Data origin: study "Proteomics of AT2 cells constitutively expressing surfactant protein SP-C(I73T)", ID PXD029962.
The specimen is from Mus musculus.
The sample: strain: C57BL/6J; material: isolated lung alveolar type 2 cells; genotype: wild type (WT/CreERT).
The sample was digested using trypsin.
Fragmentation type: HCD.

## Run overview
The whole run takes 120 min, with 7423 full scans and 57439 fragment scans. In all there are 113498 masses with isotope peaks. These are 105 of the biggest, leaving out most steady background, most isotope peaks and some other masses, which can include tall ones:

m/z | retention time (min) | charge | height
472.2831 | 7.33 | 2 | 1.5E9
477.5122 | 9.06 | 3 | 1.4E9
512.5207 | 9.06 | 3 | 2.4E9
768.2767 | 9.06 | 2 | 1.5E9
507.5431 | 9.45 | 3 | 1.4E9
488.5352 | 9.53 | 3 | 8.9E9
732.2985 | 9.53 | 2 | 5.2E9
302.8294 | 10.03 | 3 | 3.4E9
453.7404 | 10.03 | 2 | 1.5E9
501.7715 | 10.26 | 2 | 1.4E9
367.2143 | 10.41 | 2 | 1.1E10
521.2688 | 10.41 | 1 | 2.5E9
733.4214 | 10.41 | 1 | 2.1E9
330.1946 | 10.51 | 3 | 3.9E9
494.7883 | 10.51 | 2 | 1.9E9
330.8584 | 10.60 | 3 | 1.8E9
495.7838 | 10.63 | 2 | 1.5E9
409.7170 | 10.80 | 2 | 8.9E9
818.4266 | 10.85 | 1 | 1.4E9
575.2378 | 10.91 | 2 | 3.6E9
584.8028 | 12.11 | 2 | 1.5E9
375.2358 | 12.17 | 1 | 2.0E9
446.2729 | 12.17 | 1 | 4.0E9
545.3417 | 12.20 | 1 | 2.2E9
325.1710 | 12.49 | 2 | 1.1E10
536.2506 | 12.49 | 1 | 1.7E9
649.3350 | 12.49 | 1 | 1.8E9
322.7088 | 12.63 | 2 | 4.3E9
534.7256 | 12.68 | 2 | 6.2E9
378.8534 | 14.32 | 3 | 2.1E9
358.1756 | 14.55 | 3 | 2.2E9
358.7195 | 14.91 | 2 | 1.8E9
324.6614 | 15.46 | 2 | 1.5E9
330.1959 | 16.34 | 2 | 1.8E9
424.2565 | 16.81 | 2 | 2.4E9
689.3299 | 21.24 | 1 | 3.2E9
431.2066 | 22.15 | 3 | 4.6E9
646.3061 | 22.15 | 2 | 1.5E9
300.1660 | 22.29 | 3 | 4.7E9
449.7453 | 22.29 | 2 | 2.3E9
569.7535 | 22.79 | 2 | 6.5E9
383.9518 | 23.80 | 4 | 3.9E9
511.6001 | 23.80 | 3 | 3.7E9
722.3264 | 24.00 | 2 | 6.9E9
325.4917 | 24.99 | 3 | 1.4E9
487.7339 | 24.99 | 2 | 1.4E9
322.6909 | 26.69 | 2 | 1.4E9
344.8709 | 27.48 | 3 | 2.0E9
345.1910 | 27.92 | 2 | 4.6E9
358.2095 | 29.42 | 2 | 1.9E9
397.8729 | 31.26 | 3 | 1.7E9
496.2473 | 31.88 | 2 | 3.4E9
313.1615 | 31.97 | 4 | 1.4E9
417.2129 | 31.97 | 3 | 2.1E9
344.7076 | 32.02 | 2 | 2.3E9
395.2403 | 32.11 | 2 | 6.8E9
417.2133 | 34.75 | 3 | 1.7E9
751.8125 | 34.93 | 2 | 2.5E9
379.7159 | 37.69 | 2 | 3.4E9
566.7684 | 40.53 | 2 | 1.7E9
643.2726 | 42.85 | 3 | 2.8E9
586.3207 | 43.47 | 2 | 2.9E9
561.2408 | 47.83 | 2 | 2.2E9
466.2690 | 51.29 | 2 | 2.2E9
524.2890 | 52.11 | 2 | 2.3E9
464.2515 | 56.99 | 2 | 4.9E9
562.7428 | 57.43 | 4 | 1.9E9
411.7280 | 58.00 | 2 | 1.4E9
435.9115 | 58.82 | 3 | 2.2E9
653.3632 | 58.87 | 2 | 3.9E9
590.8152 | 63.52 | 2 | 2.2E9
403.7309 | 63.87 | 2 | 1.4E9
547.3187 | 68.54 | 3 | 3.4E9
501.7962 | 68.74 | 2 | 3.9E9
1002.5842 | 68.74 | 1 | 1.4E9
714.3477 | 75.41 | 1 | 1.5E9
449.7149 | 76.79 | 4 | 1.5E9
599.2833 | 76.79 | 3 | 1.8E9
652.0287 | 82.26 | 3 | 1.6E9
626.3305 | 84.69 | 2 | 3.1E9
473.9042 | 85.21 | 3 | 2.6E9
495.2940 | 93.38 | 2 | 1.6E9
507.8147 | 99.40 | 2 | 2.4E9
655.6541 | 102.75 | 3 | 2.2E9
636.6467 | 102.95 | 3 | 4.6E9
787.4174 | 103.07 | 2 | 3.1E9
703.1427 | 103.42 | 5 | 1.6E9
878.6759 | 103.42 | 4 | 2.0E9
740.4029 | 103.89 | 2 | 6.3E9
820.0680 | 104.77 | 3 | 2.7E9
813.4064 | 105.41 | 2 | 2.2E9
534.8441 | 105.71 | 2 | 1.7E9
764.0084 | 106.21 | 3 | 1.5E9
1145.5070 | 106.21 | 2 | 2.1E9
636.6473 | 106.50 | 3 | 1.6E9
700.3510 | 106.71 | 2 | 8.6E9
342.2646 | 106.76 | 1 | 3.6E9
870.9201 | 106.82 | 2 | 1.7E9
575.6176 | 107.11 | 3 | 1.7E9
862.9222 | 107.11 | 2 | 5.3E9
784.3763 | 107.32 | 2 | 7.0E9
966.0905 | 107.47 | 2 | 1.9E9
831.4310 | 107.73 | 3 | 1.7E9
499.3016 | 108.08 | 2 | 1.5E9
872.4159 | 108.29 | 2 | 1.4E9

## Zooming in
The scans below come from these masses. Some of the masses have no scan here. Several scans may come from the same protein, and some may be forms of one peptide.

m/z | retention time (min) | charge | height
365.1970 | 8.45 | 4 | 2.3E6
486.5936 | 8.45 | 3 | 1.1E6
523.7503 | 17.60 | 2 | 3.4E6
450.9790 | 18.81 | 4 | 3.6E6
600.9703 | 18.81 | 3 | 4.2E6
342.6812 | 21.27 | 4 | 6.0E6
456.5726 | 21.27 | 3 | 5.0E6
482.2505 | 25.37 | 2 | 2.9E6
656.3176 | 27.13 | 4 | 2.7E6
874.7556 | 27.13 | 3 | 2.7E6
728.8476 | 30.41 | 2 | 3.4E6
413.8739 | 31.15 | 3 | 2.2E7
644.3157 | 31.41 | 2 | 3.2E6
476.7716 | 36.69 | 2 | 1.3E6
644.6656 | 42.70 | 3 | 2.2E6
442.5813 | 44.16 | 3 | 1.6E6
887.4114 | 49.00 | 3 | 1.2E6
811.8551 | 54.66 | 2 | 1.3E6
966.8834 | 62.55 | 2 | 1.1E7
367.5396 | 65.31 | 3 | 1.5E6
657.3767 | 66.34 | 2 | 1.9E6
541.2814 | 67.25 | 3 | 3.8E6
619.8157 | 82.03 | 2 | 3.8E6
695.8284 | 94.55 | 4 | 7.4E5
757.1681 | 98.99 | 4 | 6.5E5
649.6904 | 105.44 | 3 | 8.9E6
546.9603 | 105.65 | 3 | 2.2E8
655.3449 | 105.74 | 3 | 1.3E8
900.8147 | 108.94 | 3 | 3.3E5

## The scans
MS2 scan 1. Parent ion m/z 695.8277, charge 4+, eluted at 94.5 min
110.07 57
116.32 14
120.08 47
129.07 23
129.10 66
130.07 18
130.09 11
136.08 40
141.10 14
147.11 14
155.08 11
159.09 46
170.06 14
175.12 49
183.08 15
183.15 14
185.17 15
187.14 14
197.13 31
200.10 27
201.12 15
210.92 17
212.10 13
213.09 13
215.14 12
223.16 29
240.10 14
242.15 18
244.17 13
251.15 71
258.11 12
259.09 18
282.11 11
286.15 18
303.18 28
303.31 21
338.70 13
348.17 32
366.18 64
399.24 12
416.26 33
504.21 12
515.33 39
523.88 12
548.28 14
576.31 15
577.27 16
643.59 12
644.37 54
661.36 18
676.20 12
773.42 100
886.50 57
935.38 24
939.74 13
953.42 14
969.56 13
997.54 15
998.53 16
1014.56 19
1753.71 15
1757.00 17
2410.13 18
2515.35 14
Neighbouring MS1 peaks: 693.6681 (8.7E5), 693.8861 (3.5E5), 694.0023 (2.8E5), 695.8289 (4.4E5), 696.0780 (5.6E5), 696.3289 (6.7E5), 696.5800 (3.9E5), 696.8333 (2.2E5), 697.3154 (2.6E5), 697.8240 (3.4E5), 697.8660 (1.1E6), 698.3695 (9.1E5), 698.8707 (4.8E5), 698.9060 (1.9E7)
Hits: {"HLDPNNDEKMDEEQAQIEEVLQR": "99%"}
Annotated peaks:
  110.07 immonium H
  175.12 y1
  200.10 internal QA
  212.10 internal PN
  213.09 internal DP
  223.16 a2
  240.10 internal EQ-H2O
  242.15 internal QI
  251.15 b2
  258.11 internal EQ
  259.09 internal EE
  286.15 y2-NH3
  303.18 y2
  348.17 b3-H2O
  366.18 b3
  399.24 y3-NH3
  416.26 y3
  515.33 y4
  577.27 b5
  644.37 y5
  773.42 y6
  886.50 y7
  935.38 b8
  1014.56 y8

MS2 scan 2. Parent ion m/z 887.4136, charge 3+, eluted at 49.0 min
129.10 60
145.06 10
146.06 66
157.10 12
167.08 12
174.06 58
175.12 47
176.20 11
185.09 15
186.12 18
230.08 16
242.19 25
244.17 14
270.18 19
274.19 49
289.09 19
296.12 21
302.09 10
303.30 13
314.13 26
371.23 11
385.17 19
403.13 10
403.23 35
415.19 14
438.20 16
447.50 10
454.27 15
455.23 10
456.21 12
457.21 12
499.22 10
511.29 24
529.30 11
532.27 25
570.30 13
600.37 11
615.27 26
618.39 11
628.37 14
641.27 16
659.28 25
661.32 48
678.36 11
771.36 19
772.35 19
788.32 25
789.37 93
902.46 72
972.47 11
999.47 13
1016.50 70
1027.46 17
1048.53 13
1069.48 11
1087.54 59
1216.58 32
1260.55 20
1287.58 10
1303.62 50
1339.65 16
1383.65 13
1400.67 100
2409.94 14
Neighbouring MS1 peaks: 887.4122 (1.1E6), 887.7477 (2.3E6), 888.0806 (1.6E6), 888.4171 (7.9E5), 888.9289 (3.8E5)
Hits: {"[Carbamyl]-MNGGGKAEKENTPSEANLQEEEVR": "85%"}
Annotated peaks:
  157.10 internal PS-CO
  167.08 internal PS-H2O
  175.12 y1
  185.09 internal PS
  186.12 internal GK
  274.19 y2
  296.12 internal PSE-H2O
  314.13 internal PSE
  385.17 internal PSEA
  403.23 y3
  499.22 internal PSEAN
  532.27 y4
  661.32 y5
  771.36 y6-H2O
  772.35 y6-NH3
  789.37 y6
  902.46 y7
  999.47 y8-NH3
  1016.50 y8
  1027.46 b10-H2O
  1087.54 y9
  1216.58 y10
  1260.55 b12
  1303.62 y11
  1383.65 y12-NH3
  1400.67 y12

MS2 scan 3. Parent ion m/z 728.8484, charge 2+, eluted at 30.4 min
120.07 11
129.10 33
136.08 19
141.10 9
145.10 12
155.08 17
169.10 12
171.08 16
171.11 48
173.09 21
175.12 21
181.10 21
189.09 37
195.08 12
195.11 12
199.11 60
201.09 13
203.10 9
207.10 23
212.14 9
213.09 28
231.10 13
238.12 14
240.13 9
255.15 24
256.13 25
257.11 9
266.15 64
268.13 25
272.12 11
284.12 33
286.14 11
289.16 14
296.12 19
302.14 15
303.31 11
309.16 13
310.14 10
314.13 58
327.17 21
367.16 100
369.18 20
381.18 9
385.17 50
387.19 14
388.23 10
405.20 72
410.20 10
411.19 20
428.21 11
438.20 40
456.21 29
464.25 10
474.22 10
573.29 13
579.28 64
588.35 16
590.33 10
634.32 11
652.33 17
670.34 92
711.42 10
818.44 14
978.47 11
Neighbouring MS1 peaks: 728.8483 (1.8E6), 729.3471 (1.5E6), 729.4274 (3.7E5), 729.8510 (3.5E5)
Hits: {"ETATAPTDPPAPTST": "99%"}
Annotated peaks:
  120.07 y1
  189.09 y2-H2O
  203.10 a2
  207.10 y2
  213.09 b2-H2O
  231.10 b2
  266.15 internal PPA
  268.13 internal PTS-H2O
  284.12 b3-H2O
  286.14 internal PTS
  296.12 internal PTD-H2O
  302.14 b3
  310.14 internal DPP
  314.13 internal PTD
  381.18 internal DPPA
  385.17 b4-H2O
  387.19 y4-H2O
  405.20 y4
  411.19 internal PTDP
  456.21 b5-H2O
  464.25 internal PPAPT
  474.22 b5
  573.29 y6
  579.28 internal PTDPPA
  652.33 y7-H2O
  670.34 y7

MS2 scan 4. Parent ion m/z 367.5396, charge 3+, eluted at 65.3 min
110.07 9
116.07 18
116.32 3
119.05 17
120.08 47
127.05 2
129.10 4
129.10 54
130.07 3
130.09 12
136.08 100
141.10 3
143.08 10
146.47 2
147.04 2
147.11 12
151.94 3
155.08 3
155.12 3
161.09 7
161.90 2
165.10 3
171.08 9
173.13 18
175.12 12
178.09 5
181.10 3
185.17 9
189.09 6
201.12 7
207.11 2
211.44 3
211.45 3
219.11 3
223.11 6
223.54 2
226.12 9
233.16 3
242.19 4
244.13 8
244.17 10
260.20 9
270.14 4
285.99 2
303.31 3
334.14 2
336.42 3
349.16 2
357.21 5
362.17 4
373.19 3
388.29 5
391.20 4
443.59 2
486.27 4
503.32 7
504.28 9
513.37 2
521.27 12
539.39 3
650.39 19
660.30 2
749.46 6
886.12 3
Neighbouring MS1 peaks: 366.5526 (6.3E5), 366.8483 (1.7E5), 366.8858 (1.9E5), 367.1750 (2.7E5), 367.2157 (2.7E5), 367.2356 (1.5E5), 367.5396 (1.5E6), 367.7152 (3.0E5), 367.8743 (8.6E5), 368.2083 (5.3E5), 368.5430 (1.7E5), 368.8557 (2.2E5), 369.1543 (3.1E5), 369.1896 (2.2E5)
Hits: none found

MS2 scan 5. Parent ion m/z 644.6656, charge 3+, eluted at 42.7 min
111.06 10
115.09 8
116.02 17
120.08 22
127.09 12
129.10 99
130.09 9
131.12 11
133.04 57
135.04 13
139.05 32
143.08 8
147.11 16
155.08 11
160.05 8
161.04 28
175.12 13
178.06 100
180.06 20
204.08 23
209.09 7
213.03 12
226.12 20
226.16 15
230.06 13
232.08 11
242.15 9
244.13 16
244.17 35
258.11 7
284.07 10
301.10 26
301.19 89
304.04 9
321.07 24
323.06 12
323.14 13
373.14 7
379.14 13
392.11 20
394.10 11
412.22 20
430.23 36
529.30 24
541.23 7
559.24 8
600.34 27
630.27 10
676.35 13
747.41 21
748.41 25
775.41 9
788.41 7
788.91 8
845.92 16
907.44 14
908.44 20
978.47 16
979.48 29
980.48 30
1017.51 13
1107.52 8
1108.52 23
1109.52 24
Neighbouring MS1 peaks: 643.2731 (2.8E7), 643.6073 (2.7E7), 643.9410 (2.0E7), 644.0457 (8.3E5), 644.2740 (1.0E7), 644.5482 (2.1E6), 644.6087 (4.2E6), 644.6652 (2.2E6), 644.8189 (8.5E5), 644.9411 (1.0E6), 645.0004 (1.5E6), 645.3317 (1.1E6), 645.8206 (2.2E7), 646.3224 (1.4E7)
Hits: {"LQDLKDRLEQSESTNR": "60%"}
Annotated peaks:
  175.12 y1
  242.15 b2
  788.41 y13^2
  788.91 y13^2 isotope
  845.92 y14^2
Apparently also in the isolation window: C[Carbamidomethyl]C[Carbamidomethyl]AADDKEAC[Carbamidomethyl]FAVEGPK (3+), giving y1 147.11, y2 244.17, y3 301.19, b2 321.07, b3 392.11, y4 430.23, y5 529.30, y6 600.34, y7 747.41, y8 907.44, y9 978.47, y10 1107.52

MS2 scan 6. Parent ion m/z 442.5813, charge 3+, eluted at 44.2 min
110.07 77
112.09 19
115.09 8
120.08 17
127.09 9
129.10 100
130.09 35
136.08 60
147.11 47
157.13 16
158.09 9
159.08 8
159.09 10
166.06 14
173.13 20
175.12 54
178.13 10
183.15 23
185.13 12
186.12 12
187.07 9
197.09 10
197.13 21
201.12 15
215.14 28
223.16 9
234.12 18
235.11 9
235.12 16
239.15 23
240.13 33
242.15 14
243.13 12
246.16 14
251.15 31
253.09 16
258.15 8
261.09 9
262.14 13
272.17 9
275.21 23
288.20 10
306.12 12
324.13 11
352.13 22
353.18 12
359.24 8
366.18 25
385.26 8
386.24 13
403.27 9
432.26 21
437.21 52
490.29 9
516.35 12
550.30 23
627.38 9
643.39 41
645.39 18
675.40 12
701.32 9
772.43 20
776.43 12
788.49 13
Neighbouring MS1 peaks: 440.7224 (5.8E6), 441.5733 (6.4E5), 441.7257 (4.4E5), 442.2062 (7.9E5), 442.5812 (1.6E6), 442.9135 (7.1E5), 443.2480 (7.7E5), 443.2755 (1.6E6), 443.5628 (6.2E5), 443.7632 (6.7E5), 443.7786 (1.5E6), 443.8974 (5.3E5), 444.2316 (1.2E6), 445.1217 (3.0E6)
Hits: {"LHDALMELQKK": "99%"}
Annotated peaks:
  110.07 immonium H
  129.10 y1-H2O
  130.09 y1-NH3
  147.11 y1
  223.16 a2
  251.15 b2
  275.21 y2
  324.13 internal HDA
  366.18 b3
  385.26 y3-H2O
  386.24 y3-NH3
  403.27 y3
  437.21 b4
  516.35 y4
  550.30 b5
  627.38 y5-H2O
  645.39 y5
  776.43 y6

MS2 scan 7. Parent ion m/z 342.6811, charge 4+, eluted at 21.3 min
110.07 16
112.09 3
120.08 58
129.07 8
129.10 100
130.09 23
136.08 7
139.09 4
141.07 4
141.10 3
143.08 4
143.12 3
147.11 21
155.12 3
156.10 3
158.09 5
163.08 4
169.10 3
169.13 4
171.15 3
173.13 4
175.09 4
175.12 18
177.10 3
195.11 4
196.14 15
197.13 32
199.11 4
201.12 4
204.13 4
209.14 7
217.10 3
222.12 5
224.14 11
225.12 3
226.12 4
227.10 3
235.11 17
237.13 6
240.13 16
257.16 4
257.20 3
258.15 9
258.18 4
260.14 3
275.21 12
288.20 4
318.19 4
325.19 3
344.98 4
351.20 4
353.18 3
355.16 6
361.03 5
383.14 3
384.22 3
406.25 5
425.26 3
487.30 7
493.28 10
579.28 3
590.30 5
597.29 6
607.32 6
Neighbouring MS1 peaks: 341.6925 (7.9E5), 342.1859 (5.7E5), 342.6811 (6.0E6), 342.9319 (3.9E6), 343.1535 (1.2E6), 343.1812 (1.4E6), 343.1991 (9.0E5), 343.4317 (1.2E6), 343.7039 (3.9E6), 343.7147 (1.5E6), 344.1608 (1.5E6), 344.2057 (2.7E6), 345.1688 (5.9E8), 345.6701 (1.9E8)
Hits: {"QLEKDFNSMKK": "99%"}
Annotated peaks:
  120.08 immonium F
  129.10 y1-H2O
  130.09 y1-NH3
  147.11 y1
  195.11 y3-NH3^2
  224.14 b2-H2O
  225.12 b2-NH3
  257.20 y2-H2O
  258.18 y2-NH3
  275.21 y2
  353.18 b3-H2O
  406.25 y3
  493.28 y4
  590.30 y5-NH3
  597.29 b5-NH3
  607.32 y5

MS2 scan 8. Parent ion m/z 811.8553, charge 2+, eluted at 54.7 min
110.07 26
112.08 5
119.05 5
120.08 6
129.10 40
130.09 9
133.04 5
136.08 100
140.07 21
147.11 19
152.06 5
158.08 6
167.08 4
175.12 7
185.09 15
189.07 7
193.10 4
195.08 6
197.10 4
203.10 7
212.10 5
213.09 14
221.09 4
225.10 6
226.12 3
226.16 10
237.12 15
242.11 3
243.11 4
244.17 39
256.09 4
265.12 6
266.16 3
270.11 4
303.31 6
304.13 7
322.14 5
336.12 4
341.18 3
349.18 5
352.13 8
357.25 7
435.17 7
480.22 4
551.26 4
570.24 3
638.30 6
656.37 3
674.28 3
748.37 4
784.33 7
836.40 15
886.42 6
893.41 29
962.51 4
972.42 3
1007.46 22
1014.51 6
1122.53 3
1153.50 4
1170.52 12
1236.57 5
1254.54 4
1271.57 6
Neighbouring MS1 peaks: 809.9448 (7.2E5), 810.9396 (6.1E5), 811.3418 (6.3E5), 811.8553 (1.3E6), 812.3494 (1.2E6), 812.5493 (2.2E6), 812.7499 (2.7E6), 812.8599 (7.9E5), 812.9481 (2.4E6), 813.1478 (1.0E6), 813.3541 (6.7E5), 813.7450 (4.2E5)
Hits: {"MGYTYNGPTSAMSSR": "99%"}
Annotated peaks:
  136.08 immonium Y
  175.12 y1
  189.07 b2
  304.13 internal GYT-H2O
  322.14 internal GYT
  349.18 y3
  352.13 b3
  435.17 b4-H2O
  480.22 y4
  551.26 y5
  638.30 y6
  836.40 y8
  893.41 y9
  1007.46 y10
  1153.50 y11-NH3
  1170.52 y11
  1254.54 y12-NH3
  1271.57 y12

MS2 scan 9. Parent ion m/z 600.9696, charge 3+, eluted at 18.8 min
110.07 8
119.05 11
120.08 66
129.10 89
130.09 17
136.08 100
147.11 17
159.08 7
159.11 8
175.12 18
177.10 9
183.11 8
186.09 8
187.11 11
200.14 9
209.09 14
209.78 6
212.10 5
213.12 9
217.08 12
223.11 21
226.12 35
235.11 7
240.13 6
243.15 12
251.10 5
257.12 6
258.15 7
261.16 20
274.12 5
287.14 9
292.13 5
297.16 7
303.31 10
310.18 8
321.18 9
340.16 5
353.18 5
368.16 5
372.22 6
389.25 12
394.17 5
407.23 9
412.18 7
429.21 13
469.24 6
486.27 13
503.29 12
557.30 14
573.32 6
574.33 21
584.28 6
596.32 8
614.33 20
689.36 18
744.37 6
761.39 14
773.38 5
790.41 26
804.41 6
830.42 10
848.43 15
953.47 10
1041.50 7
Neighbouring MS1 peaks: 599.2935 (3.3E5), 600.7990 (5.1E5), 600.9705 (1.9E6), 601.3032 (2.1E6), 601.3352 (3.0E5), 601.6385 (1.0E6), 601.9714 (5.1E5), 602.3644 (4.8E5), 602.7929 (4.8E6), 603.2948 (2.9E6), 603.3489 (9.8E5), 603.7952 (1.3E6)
Hits: {"KTGQAAGFSYTDANKNK": "99%"}
Annotated peaks:
  120.08 immonium F
  129.10 y1-H2O
  130.09 y1-NH3
  136.08 immonium Y
  147.11 y1
  159.08 internal TG
  186.09 internal GQ
  213.12 b2-NH3
  217.08 internal TD
  223.11 internal SY-CO
  235.11 internal FS
  243.15 y2-H2O
  251.10 internal SY
  257.12 internal GQA
  261.16 y2
  274.12 internal GFS-H2O
  287.14 internal TGQ
  292.13 internal GFS
  372.22 y3-NH3
  389.25 y3
  429.21 internal DANK
  469.24 b5-NH3
  486.27 b5
  503.29 y4
  557.30 b6
  574.33 y5
  596.32 b7-H2O
  614.33 b7
  689.36 y6
  744.37 b8-NH3
  761.39 b8
  773.38 y7-NH3
  790.41 y7
  830.42 b9-H2O
  848.43 b9
  953.47 y8

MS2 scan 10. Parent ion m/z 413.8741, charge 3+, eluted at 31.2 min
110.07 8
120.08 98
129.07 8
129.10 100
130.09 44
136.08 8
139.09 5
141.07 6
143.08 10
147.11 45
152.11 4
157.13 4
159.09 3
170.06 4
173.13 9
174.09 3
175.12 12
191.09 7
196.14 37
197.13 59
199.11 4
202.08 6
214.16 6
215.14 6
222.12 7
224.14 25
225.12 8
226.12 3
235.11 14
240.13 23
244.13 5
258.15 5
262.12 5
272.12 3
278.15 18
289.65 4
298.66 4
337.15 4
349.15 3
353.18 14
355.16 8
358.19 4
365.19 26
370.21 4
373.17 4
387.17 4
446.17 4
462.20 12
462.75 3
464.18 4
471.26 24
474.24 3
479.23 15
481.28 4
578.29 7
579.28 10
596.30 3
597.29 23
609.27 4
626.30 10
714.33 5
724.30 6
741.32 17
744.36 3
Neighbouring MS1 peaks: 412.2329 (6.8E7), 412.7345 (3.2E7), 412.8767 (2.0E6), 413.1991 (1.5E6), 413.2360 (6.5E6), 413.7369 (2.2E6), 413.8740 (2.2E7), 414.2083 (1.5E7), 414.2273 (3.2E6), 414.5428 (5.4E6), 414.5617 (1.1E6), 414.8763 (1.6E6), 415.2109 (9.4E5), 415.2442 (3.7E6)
Relative to scan 7, this peptide measures about 128.09 Da lighter. The peaks in common include that scan's y1. Shifted by that mass: that scan's y3 to 278.15 (y2 here), y4 to 365.19 (y3 here), y5 to 479.23 (y4 here).
Hits: {"QLEKDFNSMK": "99%"}
Annotated peaks:
  120.08 immonium F
  129.10 y1-H2O
  130.09 y1-NH3
  147.11 y1
  174.09 internal NS-CO
  202.08 internal NS
  214.16 a2
  224.14 b2-H2O
  225.12 b2-NH3
  240.13 internal EK-H2O
  244.13 internal KD
  258.15 internal EK
  262.12 internal FN
  278.15 y2
  298.66 b5-H2O^2
  349.15 internal FNS
  353.18 b3-H2O
  355.16 internal EKD-H2O
  365.19 y3
  373.17 internal EKD
  462.20 y4-NH3
  464.18 internal DFNS
  479.23 y4
  481.28 b4-H2O
  596.30 b5-H2O
  597.29 b5-NH3
  609.27 y5-NH3
  626.30 y5
  724.30 y6-NH3
  741.32 y6
  744.36 b6-NH3

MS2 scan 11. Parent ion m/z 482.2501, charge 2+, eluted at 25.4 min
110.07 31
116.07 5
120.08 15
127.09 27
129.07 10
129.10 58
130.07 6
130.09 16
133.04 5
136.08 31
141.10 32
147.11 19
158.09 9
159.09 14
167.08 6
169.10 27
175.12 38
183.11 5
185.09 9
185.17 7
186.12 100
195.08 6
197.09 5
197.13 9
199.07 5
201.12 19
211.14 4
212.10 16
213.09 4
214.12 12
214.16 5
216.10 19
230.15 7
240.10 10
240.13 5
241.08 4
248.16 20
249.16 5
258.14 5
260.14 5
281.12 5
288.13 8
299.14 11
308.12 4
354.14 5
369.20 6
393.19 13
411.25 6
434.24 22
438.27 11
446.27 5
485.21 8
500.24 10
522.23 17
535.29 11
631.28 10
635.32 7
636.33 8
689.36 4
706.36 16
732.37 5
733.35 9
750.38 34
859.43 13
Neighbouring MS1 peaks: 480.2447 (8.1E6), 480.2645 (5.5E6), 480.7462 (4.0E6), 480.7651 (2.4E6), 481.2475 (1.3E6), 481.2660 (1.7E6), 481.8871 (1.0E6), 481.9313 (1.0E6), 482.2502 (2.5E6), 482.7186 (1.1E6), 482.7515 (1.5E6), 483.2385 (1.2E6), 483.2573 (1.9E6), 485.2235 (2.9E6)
Hits: {"NVNTTWTK": "99%"}
Annotated peaks:
  129.10 y1-H2O
  130.09 y1-NH3
  147.11 y1
  159.09 immonium W
  186.12 a2
  197.09 b2-NH3
  214.12 b2
  230.15 y2-H2O
  248.16 y2
  434.24 y3
  535.29 y4
  636.33 y5
  732.37 y6-H2O
  733.35 y6-NH3
  750.38 y6

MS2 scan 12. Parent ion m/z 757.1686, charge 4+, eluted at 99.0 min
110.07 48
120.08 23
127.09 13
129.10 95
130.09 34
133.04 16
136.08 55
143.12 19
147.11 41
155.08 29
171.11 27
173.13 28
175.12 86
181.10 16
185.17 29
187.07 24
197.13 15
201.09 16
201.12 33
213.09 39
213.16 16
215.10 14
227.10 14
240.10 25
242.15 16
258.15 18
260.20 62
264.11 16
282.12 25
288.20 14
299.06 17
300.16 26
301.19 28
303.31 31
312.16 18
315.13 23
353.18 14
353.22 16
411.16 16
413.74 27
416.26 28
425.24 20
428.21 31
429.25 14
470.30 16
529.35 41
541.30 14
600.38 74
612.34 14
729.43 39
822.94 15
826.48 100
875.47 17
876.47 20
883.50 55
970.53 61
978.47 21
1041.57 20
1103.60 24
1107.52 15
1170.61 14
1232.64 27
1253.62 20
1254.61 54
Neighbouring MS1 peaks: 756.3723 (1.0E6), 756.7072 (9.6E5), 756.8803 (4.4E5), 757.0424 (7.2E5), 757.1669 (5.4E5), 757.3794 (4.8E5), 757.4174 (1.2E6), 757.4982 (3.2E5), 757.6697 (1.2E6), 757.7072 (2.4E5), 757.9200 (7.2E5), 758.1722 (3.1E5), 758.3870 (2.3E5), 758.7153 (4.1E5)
Hits: {"LGEQIAVVHEKQPDVIVEASGPEAIQIR": "99%"}
Annotated peaks:
  110.07 immonium H
  143.12 a2
  171.11 b2
  175.12 y1
  288.20 y2
  300.16 b3
  312.16 internal PDV
  315.13 internal GEQ
  413.74 y7^2
  416.26 y3
  425.24 internal PDVI
  428.21 b4
  529.35 y4
  541.30 b5
  600.38 y5
  612.34 b6
  729.43 y6
  826.48 y7
  883.50 y8
  970.53 y9
  1041.57 y10
  1170.61 y11

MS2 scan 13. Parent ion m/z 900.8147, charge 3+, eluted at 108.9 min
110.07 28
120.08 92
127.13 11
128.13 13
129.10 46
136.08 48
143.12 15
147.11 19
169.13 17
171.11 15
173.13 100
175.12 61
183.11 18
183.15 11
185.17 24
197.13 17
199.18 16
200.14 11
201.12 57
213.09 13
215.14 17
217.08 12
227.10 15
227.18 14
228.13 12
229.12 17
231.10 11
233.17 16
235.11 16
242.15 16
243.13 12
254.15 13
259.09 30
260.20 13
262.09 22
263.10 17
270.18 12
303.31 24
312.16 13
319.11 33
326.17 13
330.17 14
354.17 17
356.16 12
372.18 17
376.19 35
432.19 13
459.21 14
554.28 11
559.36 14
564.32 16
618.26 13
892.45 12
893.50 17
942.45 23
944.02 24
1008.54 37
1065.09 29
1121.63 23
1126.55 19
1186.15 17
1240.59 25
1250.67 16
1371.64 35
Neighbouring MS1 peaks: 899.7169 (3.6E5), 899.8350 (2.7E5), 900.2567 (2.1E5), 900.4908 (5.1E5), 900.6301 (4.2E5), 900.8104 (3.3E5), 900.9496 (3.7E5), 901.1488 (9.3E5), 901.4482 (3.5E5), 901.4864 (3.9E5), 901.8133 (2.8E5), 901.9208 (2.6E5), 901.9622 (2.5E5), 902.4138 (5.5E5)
Hits: {"TVEELLETGLIQ[Deamidated]VATREEELSAIR": "75%"}
Annotated peaks:
  173.13 a2
  175.12 y1
  183.11 b2-H2O
  201.12 b2
  312.16 b3-H2O
  330.17 b3
  354.17 internal EEL-H2O
  372.18 internal EEL
  459.21 b4
  554.28 b5-H2O
  559.36 y5
  893.50 y16^2
  944.02 y17^2
  1008.54 y18^2
  1065.09 y19^2
  1121.63 y20^2
  1186.15 y21^2
  1250.67 y22^2

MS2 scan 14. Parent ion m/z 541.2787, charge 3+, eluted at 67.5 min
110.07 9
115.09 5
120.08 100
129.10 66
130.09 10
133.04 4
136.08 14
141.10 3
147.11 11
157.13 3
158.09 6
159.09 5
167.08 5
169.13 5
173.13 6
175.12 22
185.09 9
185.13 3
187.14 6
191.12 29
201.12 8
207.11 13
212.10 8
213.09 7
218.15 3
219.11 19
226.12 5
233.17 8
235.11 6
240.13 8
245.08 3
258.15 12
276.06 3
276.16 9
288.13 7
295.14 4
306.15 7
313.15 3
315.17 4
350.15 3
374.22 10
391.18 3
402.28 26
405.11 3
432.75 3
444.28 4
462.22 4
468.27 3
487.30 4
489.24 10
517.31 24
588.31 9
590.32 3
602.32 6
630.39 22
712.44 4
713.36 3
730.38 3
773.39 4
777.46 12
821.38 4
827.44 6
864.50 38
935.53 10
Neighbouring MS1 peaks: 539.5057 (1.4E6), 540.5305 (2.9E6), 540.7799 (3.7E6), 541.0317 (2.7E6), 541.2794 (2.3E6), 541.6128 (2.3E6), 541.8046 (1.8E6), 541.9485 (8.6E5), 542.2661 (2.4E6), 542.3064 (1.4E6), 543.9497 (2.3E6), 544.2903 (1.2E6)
Hits: {"EKEYSVLNAVDQAR": "90%"}
Annotated peaks:
  136.08 immonium Y
  158.09 y1-NH3
  175.12 y1
  185.09 b3-H2O^2
  240.13 b2-H2O
  258.15 b2
  374.22 y3
  489.24 y4
  588.31 y5
  773.39 y7

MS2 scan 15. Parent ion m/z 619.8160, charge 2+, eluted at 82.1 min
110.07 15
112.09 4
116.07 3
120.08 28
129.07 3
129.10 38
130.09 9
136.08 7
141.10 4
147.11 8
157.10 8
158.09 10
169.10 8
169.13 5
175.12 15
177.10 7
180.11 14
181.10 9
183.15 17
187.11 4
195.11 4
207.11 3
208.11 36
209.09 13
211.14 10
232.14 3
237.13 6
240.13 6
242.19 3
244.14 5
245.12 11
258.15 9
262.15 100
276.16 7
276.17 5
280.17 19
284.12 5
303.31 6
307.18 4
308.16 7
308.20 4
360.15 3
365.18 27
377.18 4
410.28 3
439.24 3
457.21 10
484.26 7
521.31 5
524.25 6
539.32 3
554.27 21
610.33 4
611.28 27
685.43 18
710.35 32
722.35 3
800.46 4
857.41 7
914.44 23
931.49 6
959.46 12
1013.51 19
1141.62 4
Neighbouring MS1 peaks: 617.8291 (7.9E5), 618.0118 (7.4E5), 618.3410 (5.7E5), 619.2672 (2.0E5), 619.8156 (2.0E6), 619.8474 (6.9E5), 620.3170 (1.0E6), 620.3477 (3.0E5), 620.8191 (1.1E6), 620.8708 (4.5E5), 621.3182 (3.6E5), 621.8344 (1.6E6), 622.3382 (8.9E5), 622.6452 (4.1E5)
Hits: {"QPVGFVSFDSR": "99%"}
Annotated peaks:
  112.09 immonium R-NH3
  120.08 immonium F
  129.10 internal VG-CO
  157.10 internal VG
  158.09 y1-NH3
  169.10 internal VS-H2O
  175.12 y1
  187.11 internal VS
  208.11 b2-H2O
  209.09 b2-NH3
  244.14 y2-H2O
  245.12 y2-NH3
  262.15 y2
  307.18 b3-H2O
  308.16 b3-NH3
  360.15 y3-NH3
  365.18 b4-NH3
  377.18 y3
  524.25 y4
  610.33 b6-H2O
  611.28 y5
  710.35 y6
  857.41 y7
  914.44 y8
  959.46 b9-H2O
  1013.51 y9

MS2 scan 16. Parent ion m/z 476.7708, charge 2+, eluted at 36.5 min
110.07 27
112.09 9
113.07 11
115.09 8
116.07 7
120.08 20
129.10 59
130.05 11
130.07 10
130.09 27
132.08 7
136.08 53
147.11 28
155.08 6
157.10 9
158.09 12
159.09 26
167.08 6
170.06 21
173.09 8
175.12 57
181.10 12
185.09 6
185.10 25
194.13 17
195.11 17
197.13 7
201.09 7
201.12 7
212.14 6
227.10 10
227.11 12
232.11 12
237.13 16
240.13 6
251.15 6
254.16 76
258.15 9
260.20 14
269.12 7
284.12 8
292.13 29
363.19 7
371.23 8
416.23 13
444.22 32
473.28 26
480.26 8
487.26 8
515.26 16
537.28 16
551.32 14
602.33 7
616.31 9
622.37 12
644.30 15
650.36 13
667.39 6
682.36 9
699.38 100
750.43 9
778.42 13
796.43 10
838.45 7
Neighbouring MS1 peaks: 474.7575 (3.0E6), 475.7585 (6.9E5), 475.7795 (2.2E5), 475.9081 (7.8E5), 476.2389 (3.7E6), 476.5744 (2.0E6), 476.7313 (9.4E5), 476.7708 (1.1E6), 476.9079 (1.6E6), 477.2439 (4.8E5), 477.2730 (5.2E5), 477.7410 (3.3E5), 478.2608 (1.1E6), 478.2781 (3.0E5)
Hits: {"PRPEGLQR": "99%"}
Annotated peaks:
  112.09 immonium R-NH3
  158.09 y1-NH3
  175.12 y1
  237.13 b2-NH3
  254.16 b2
  284.12 internal PEG
  473.28 y4
  480.26 b4
  537.28 b5
  602.33 y5
  622.37 a6
  650.36 b6
  682.36 y6-NH3
  699.38 y6
  750.43 a7
  778.42 b7
  838.45 y7-NH3

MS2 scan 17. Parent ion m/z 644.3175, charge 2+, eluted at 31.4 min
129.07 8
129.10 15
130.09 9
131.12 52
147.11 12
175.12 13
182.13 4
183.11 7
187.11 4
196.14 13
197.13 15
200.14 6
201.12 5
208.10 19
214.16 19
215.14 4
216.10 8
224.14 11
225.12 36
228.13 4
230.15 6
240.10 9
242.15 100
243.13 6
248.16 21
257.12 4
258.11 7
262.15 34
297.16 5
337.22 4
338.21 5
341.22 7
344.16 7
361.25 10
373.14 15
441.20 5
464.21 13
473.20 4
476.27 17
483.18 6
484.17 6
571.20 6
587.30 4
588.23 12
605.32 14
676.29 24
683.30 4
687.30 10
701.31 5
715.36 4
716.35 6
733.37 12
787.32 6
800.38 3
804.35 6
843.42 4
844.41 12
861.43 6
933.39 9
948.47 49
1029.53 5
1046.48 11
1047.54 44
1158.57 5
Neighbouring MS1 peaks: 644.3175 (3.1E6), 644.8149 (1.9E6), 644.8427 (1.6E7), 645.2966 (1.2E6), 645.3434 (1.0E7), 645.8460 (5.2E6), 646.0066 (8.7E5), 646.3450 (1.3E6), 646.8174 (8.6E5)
Hits: {"QLLEQPDSDSR": "99%"}
Annotated peaks:
  175.12 y1
  214.16 a2
  224.14 b2-H2O
  225.12 b2-NH3
  242.15 b2
  262.15 y2
  337.22 b3-H2O
  338.21 b3-NH3
  464.21 y4
  676.29 y6
  787.32 y7-NH3
  804.35 y7
  933.39 y8
  1046.48 y9

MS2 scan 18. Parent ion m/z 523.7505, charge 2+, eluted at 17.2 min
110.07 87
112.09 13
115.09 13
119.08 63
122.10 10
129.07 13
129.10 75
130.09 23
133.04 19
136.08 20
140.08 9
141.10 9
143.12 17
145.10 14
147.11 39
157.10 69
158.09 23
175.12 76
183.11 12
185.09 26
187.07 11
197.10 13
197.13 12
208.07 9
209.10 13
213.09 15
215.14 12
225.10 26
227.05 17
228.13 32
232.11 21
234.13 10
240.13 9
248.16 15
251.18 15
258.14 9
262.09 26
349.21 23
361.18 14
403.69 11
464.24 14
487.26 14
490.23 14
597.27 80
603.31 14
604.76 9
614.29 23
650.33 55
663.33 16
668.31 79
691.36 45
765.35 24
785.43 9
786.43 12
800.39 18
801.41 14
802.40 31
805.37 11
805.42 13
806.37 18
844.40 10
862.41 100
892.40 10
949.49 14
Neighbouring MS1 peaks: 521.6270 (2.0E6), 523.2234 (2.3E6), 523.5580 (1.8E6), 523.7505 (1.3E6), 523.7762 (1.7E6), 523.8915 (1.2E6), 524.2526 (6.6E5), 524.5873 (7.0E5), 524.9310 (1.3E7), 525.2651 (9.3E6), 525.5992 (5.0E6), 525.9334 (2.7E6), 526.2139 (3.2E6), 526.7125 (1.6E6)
Hits: {"SPPDYSAGPR": "99%"}
Annotated peaks:
  112.09 immonium R-NH3
  136.08 immonium Y
  157.10 a2
  158.09 y1-NH3
  175.12 y1
  185.09 b2
  487.26 y5
  650.33 y6
  765.35 y7
  844.40 y8-H2O
  862.41 y8

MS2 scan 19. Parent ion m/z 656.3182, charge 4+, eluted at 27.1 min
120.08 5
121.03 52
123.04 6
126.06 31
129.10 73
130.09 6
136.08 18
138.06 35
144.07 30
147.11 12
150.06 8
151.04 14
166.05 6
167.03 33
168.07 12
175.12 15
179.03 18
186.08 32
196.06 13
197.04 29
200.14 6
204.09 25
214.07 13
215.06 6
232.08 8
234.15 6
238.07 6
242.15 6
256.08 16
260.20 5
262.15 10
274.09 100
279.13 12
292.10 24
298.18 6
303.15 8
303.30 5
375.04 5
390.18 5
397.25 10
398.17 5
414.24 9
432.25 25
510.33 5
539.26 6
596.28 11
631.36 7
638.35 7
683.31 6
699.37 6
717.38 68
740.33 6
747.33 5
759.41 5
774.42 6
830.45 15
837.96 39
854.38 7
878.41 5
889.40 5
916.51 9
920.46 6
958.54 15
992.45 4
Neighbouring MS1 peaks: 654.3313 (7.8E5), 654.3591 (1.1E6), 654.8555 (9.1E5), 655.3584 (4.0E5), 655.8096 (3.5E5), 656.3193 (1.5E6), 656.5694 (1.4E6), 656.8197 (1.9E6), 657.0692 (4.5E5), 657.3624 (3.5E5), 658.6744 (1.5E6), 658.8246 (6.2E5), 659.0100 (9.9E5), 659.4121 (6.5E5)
Hits: {"KLQNFQAKPSTPTSK + O-linked sugar of composition HexNAc1Hex1NeuAc2 (+947.323 Da) (site open)": "90%"}
Annotated peaks:
  120.08 immonium F
  129.10 y1-H2O
  130.09 y1-NH3
  138.06 oxonium HexNAc fragment
  144.07 oxonium HexNAc fragment
  147.11 y1
  168.07 oxonium HexNAc-2H2O
  186.08 oxonium HexNAc-H2O
  200.14 internal AK
  204.09 oxonium HexNAc
  234.15 y2
  242.15 internal LQ
  274.09 oxonium NeuAc-H2O
  292.10 oxonium NeuAc
  390.18 internal QNF
  414.24 y4-H2O
  432.25 y4
  631.36 b5
  699.37 y7-H2O
  717.38 y7
  759.41 b6
  830.45 b7
  837.96 Y0^2
  916.51 y9
  958.54 b8

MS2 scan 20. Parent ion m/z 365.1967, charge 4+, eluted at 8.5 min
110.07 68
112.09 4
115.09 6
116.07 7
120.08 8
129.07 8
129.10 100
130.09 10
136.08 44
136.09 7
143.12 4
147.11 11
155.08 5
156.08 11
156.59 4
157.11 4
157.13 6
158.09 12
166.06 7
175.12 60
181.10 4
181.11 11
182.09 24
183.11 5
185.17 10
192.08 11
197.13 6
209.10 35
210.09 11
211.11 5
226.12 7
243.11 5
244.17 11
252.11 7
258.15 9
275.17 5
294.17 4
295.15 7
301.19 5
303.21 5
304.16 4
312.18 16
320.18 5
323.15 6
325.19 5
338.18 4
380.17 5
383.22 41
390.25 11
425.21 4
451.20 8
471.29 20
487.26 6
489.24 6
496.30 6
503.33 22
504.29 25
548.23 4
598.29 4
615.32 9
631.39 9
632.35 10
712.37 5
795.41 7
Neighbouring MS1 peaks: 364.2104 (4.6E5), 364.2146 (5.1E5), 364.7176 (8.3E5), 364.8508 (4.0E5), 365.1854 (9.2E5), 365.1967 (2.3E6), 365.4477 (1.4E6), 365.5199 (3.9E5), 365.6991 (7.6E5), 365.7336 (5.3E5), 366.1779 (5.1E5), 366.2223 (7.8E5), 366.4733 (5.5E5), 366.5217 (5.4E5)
Hits: {"VIAHNQYQNSKR": "99%"}
Annotated peaks:
  110.07 immonium H
  112.09 immonium R-NH3
  136.08 immonium Y
  157.11 y1-H2O
  158.09 y1-NH3
  175.12 y1
  185.17 a2
  303.21 y2
  323.15 internal AHN
  380.17 internal HNQ
  390.25 y3
  451.20 internal AHNQ
  487.26 y4-NH3
  504.29 y4
  615.32 y5-NH3
  632.35 y5
  795.41 y6

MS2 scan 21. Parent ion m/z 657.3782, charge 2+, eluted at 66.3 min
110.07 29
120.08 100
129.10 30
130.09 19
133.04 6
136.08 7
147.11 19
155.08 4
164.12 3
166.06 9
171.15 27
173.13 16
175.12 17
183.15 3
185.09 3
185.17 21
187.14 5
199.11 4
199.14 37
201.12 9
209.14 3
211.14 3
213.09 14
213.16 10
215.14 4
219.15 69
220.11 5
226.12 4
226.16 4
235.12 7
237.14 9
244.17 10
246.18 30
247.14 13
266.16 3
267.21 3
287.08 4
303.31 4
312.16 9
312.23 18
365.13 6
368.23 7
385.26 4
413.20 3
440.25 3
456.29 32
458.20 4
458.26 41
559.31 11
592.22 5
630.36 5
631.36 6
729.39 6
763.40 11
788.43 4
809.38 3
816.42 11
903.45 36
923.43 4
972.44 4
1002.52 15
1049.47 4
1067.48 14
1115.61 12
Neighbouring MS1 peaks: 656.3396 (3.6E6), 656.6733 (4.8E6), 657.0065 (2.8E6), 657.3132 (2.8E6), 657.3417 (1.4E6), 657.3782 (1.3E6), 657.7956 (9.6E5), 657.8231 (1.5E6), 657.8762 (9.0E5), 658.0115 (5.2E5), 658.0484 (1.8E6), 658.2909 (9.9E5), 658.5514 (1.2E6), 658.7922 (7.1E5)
Hits: {"VVLVSSASDAPLR": "99%"}
Annotated peaks:
  171.15 a2
  175.12 y1
  199.14 b2
  312.23 b3
  368.23 y3-NH3
  385.26 y3
  456.29 y4
  729.39 y7
  816.42 y8
  903.45 y9
  1002.52 y10
  1115.61 y11
Apparently also in the isolation window: FVGSC[Carbamidomethyl]GFTPDVK (2+), giving y1 147.11, y2 246.18, b2 247.14, y4 458.26, y5 559.31, y7 763.40, y8 923.43, y10 1067.48

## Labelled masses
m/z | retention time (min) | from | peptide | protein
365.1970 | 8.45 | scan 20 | VIAHNQYQNSKR | Mthfs
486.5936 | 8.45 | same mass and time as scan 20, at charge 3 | VIAHNQYQNSKR | Mthfs
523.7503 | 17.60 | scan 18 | SPPDYSAGPR | Sftpc
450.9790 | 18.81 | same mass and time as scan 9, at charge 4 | KTGQAAGFSYTDANKNK | Cycs
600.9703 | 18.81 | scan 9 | KTGQAAGFSYTDANKNK | Cycs
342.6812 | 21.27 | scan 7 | QLEKDFNSMKK | Rpl3
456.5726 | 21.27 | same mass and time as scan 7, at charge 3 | QLEKDFNSMKK | Rpl3
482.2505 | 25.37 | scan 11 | NVNTTWTK | Utrn
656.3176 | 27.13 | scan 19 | KLQNFQAKPSTPTSK and O-linked sugar of composition HexNAc1Hex1NeuAc2 (+947.323 Da), position not fixed by the fragments | a variant or close relative of Sftpc
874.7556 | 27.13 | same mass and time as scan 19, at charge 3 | KLQNFQAKPSTPTSK plus O-linked sugar of composition HexNAc1Hex1NeuAc2 (+947.323 Da), site not determined | a variant or close relative of Sftpc
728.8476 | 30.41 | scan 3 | ETATAPTDPPAPTST | Clpp
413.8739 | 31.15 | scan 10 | QLEKDFNSMK | Rpl3
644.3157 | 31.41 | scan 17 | QLLEQPDSDSR | Utrn
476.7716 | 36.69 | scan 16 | PRPEGLQR | Spr
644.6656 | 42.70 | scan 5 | LQDLKDRLEQSESTNR (uncertain) | Odf2, if the peptide is right
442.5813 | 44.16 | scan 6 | LHDALMELQKK | Utrn
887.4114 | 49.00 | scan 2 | [Carbamyl]-MNGGGKAEKENTPSEANLQEEEVR | Rbpms
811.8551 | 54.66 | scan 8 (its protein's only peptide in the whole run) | MGYTYNGPTSAMSSR | Cldn10 (rests on one peptide)
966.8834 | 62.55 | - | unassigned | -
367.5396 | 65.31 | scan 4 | unassigned | -
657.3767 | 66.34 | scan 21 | VVLVSSASDAPLR | Utrn
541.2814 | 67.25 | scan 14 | EKEYSVLNAVDQAR | Utrn
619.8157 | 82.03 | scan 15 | QPVGFVSFDSR | Rbpms
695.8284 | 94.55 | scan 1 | HLDPNNDEKMDEEQAQIEEVLQR | Utrn
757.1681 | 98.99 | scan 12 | LGEQIAVVHEKQPDVIVEASGPEAIQIR | Utrn
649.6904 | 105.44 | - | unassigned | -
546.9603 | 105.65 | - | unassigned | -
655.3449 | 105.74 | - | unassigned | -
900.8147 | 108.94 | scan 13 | TVEELLETGLIQ[Deamidated]VATREEELSAIR (uncertain) | Ktn1, if the peptide is right

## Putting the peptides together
- Scans 1, 6, 11, 12, 14, 17 and 21: 7 peptides of Utrophin (Utrn, E9Q6R7). These scans cover residues 415-425, 1793-1815, 1920-1947, 2166-2173, 2206-2218, 2609-2622 and 3349-3359 of its 3430 residues.
- Scans 2 and 15: 2 peptides of RNA-binding protein with multiple splicing (Rbpms, Q9WVB0). These scans cover residues 1-24 and 61-71 of its 197 residues.
- Scans 7 and 10: 2 peptides of Large ribosomal subunit protein uL3 (Rpl3, P27659). These scans cover residues 145-155 of its 403 residues.
- Scans 18 and 19: 2 peptides of Surfactant protein C (Sftpc, P21841) or of its close relatives.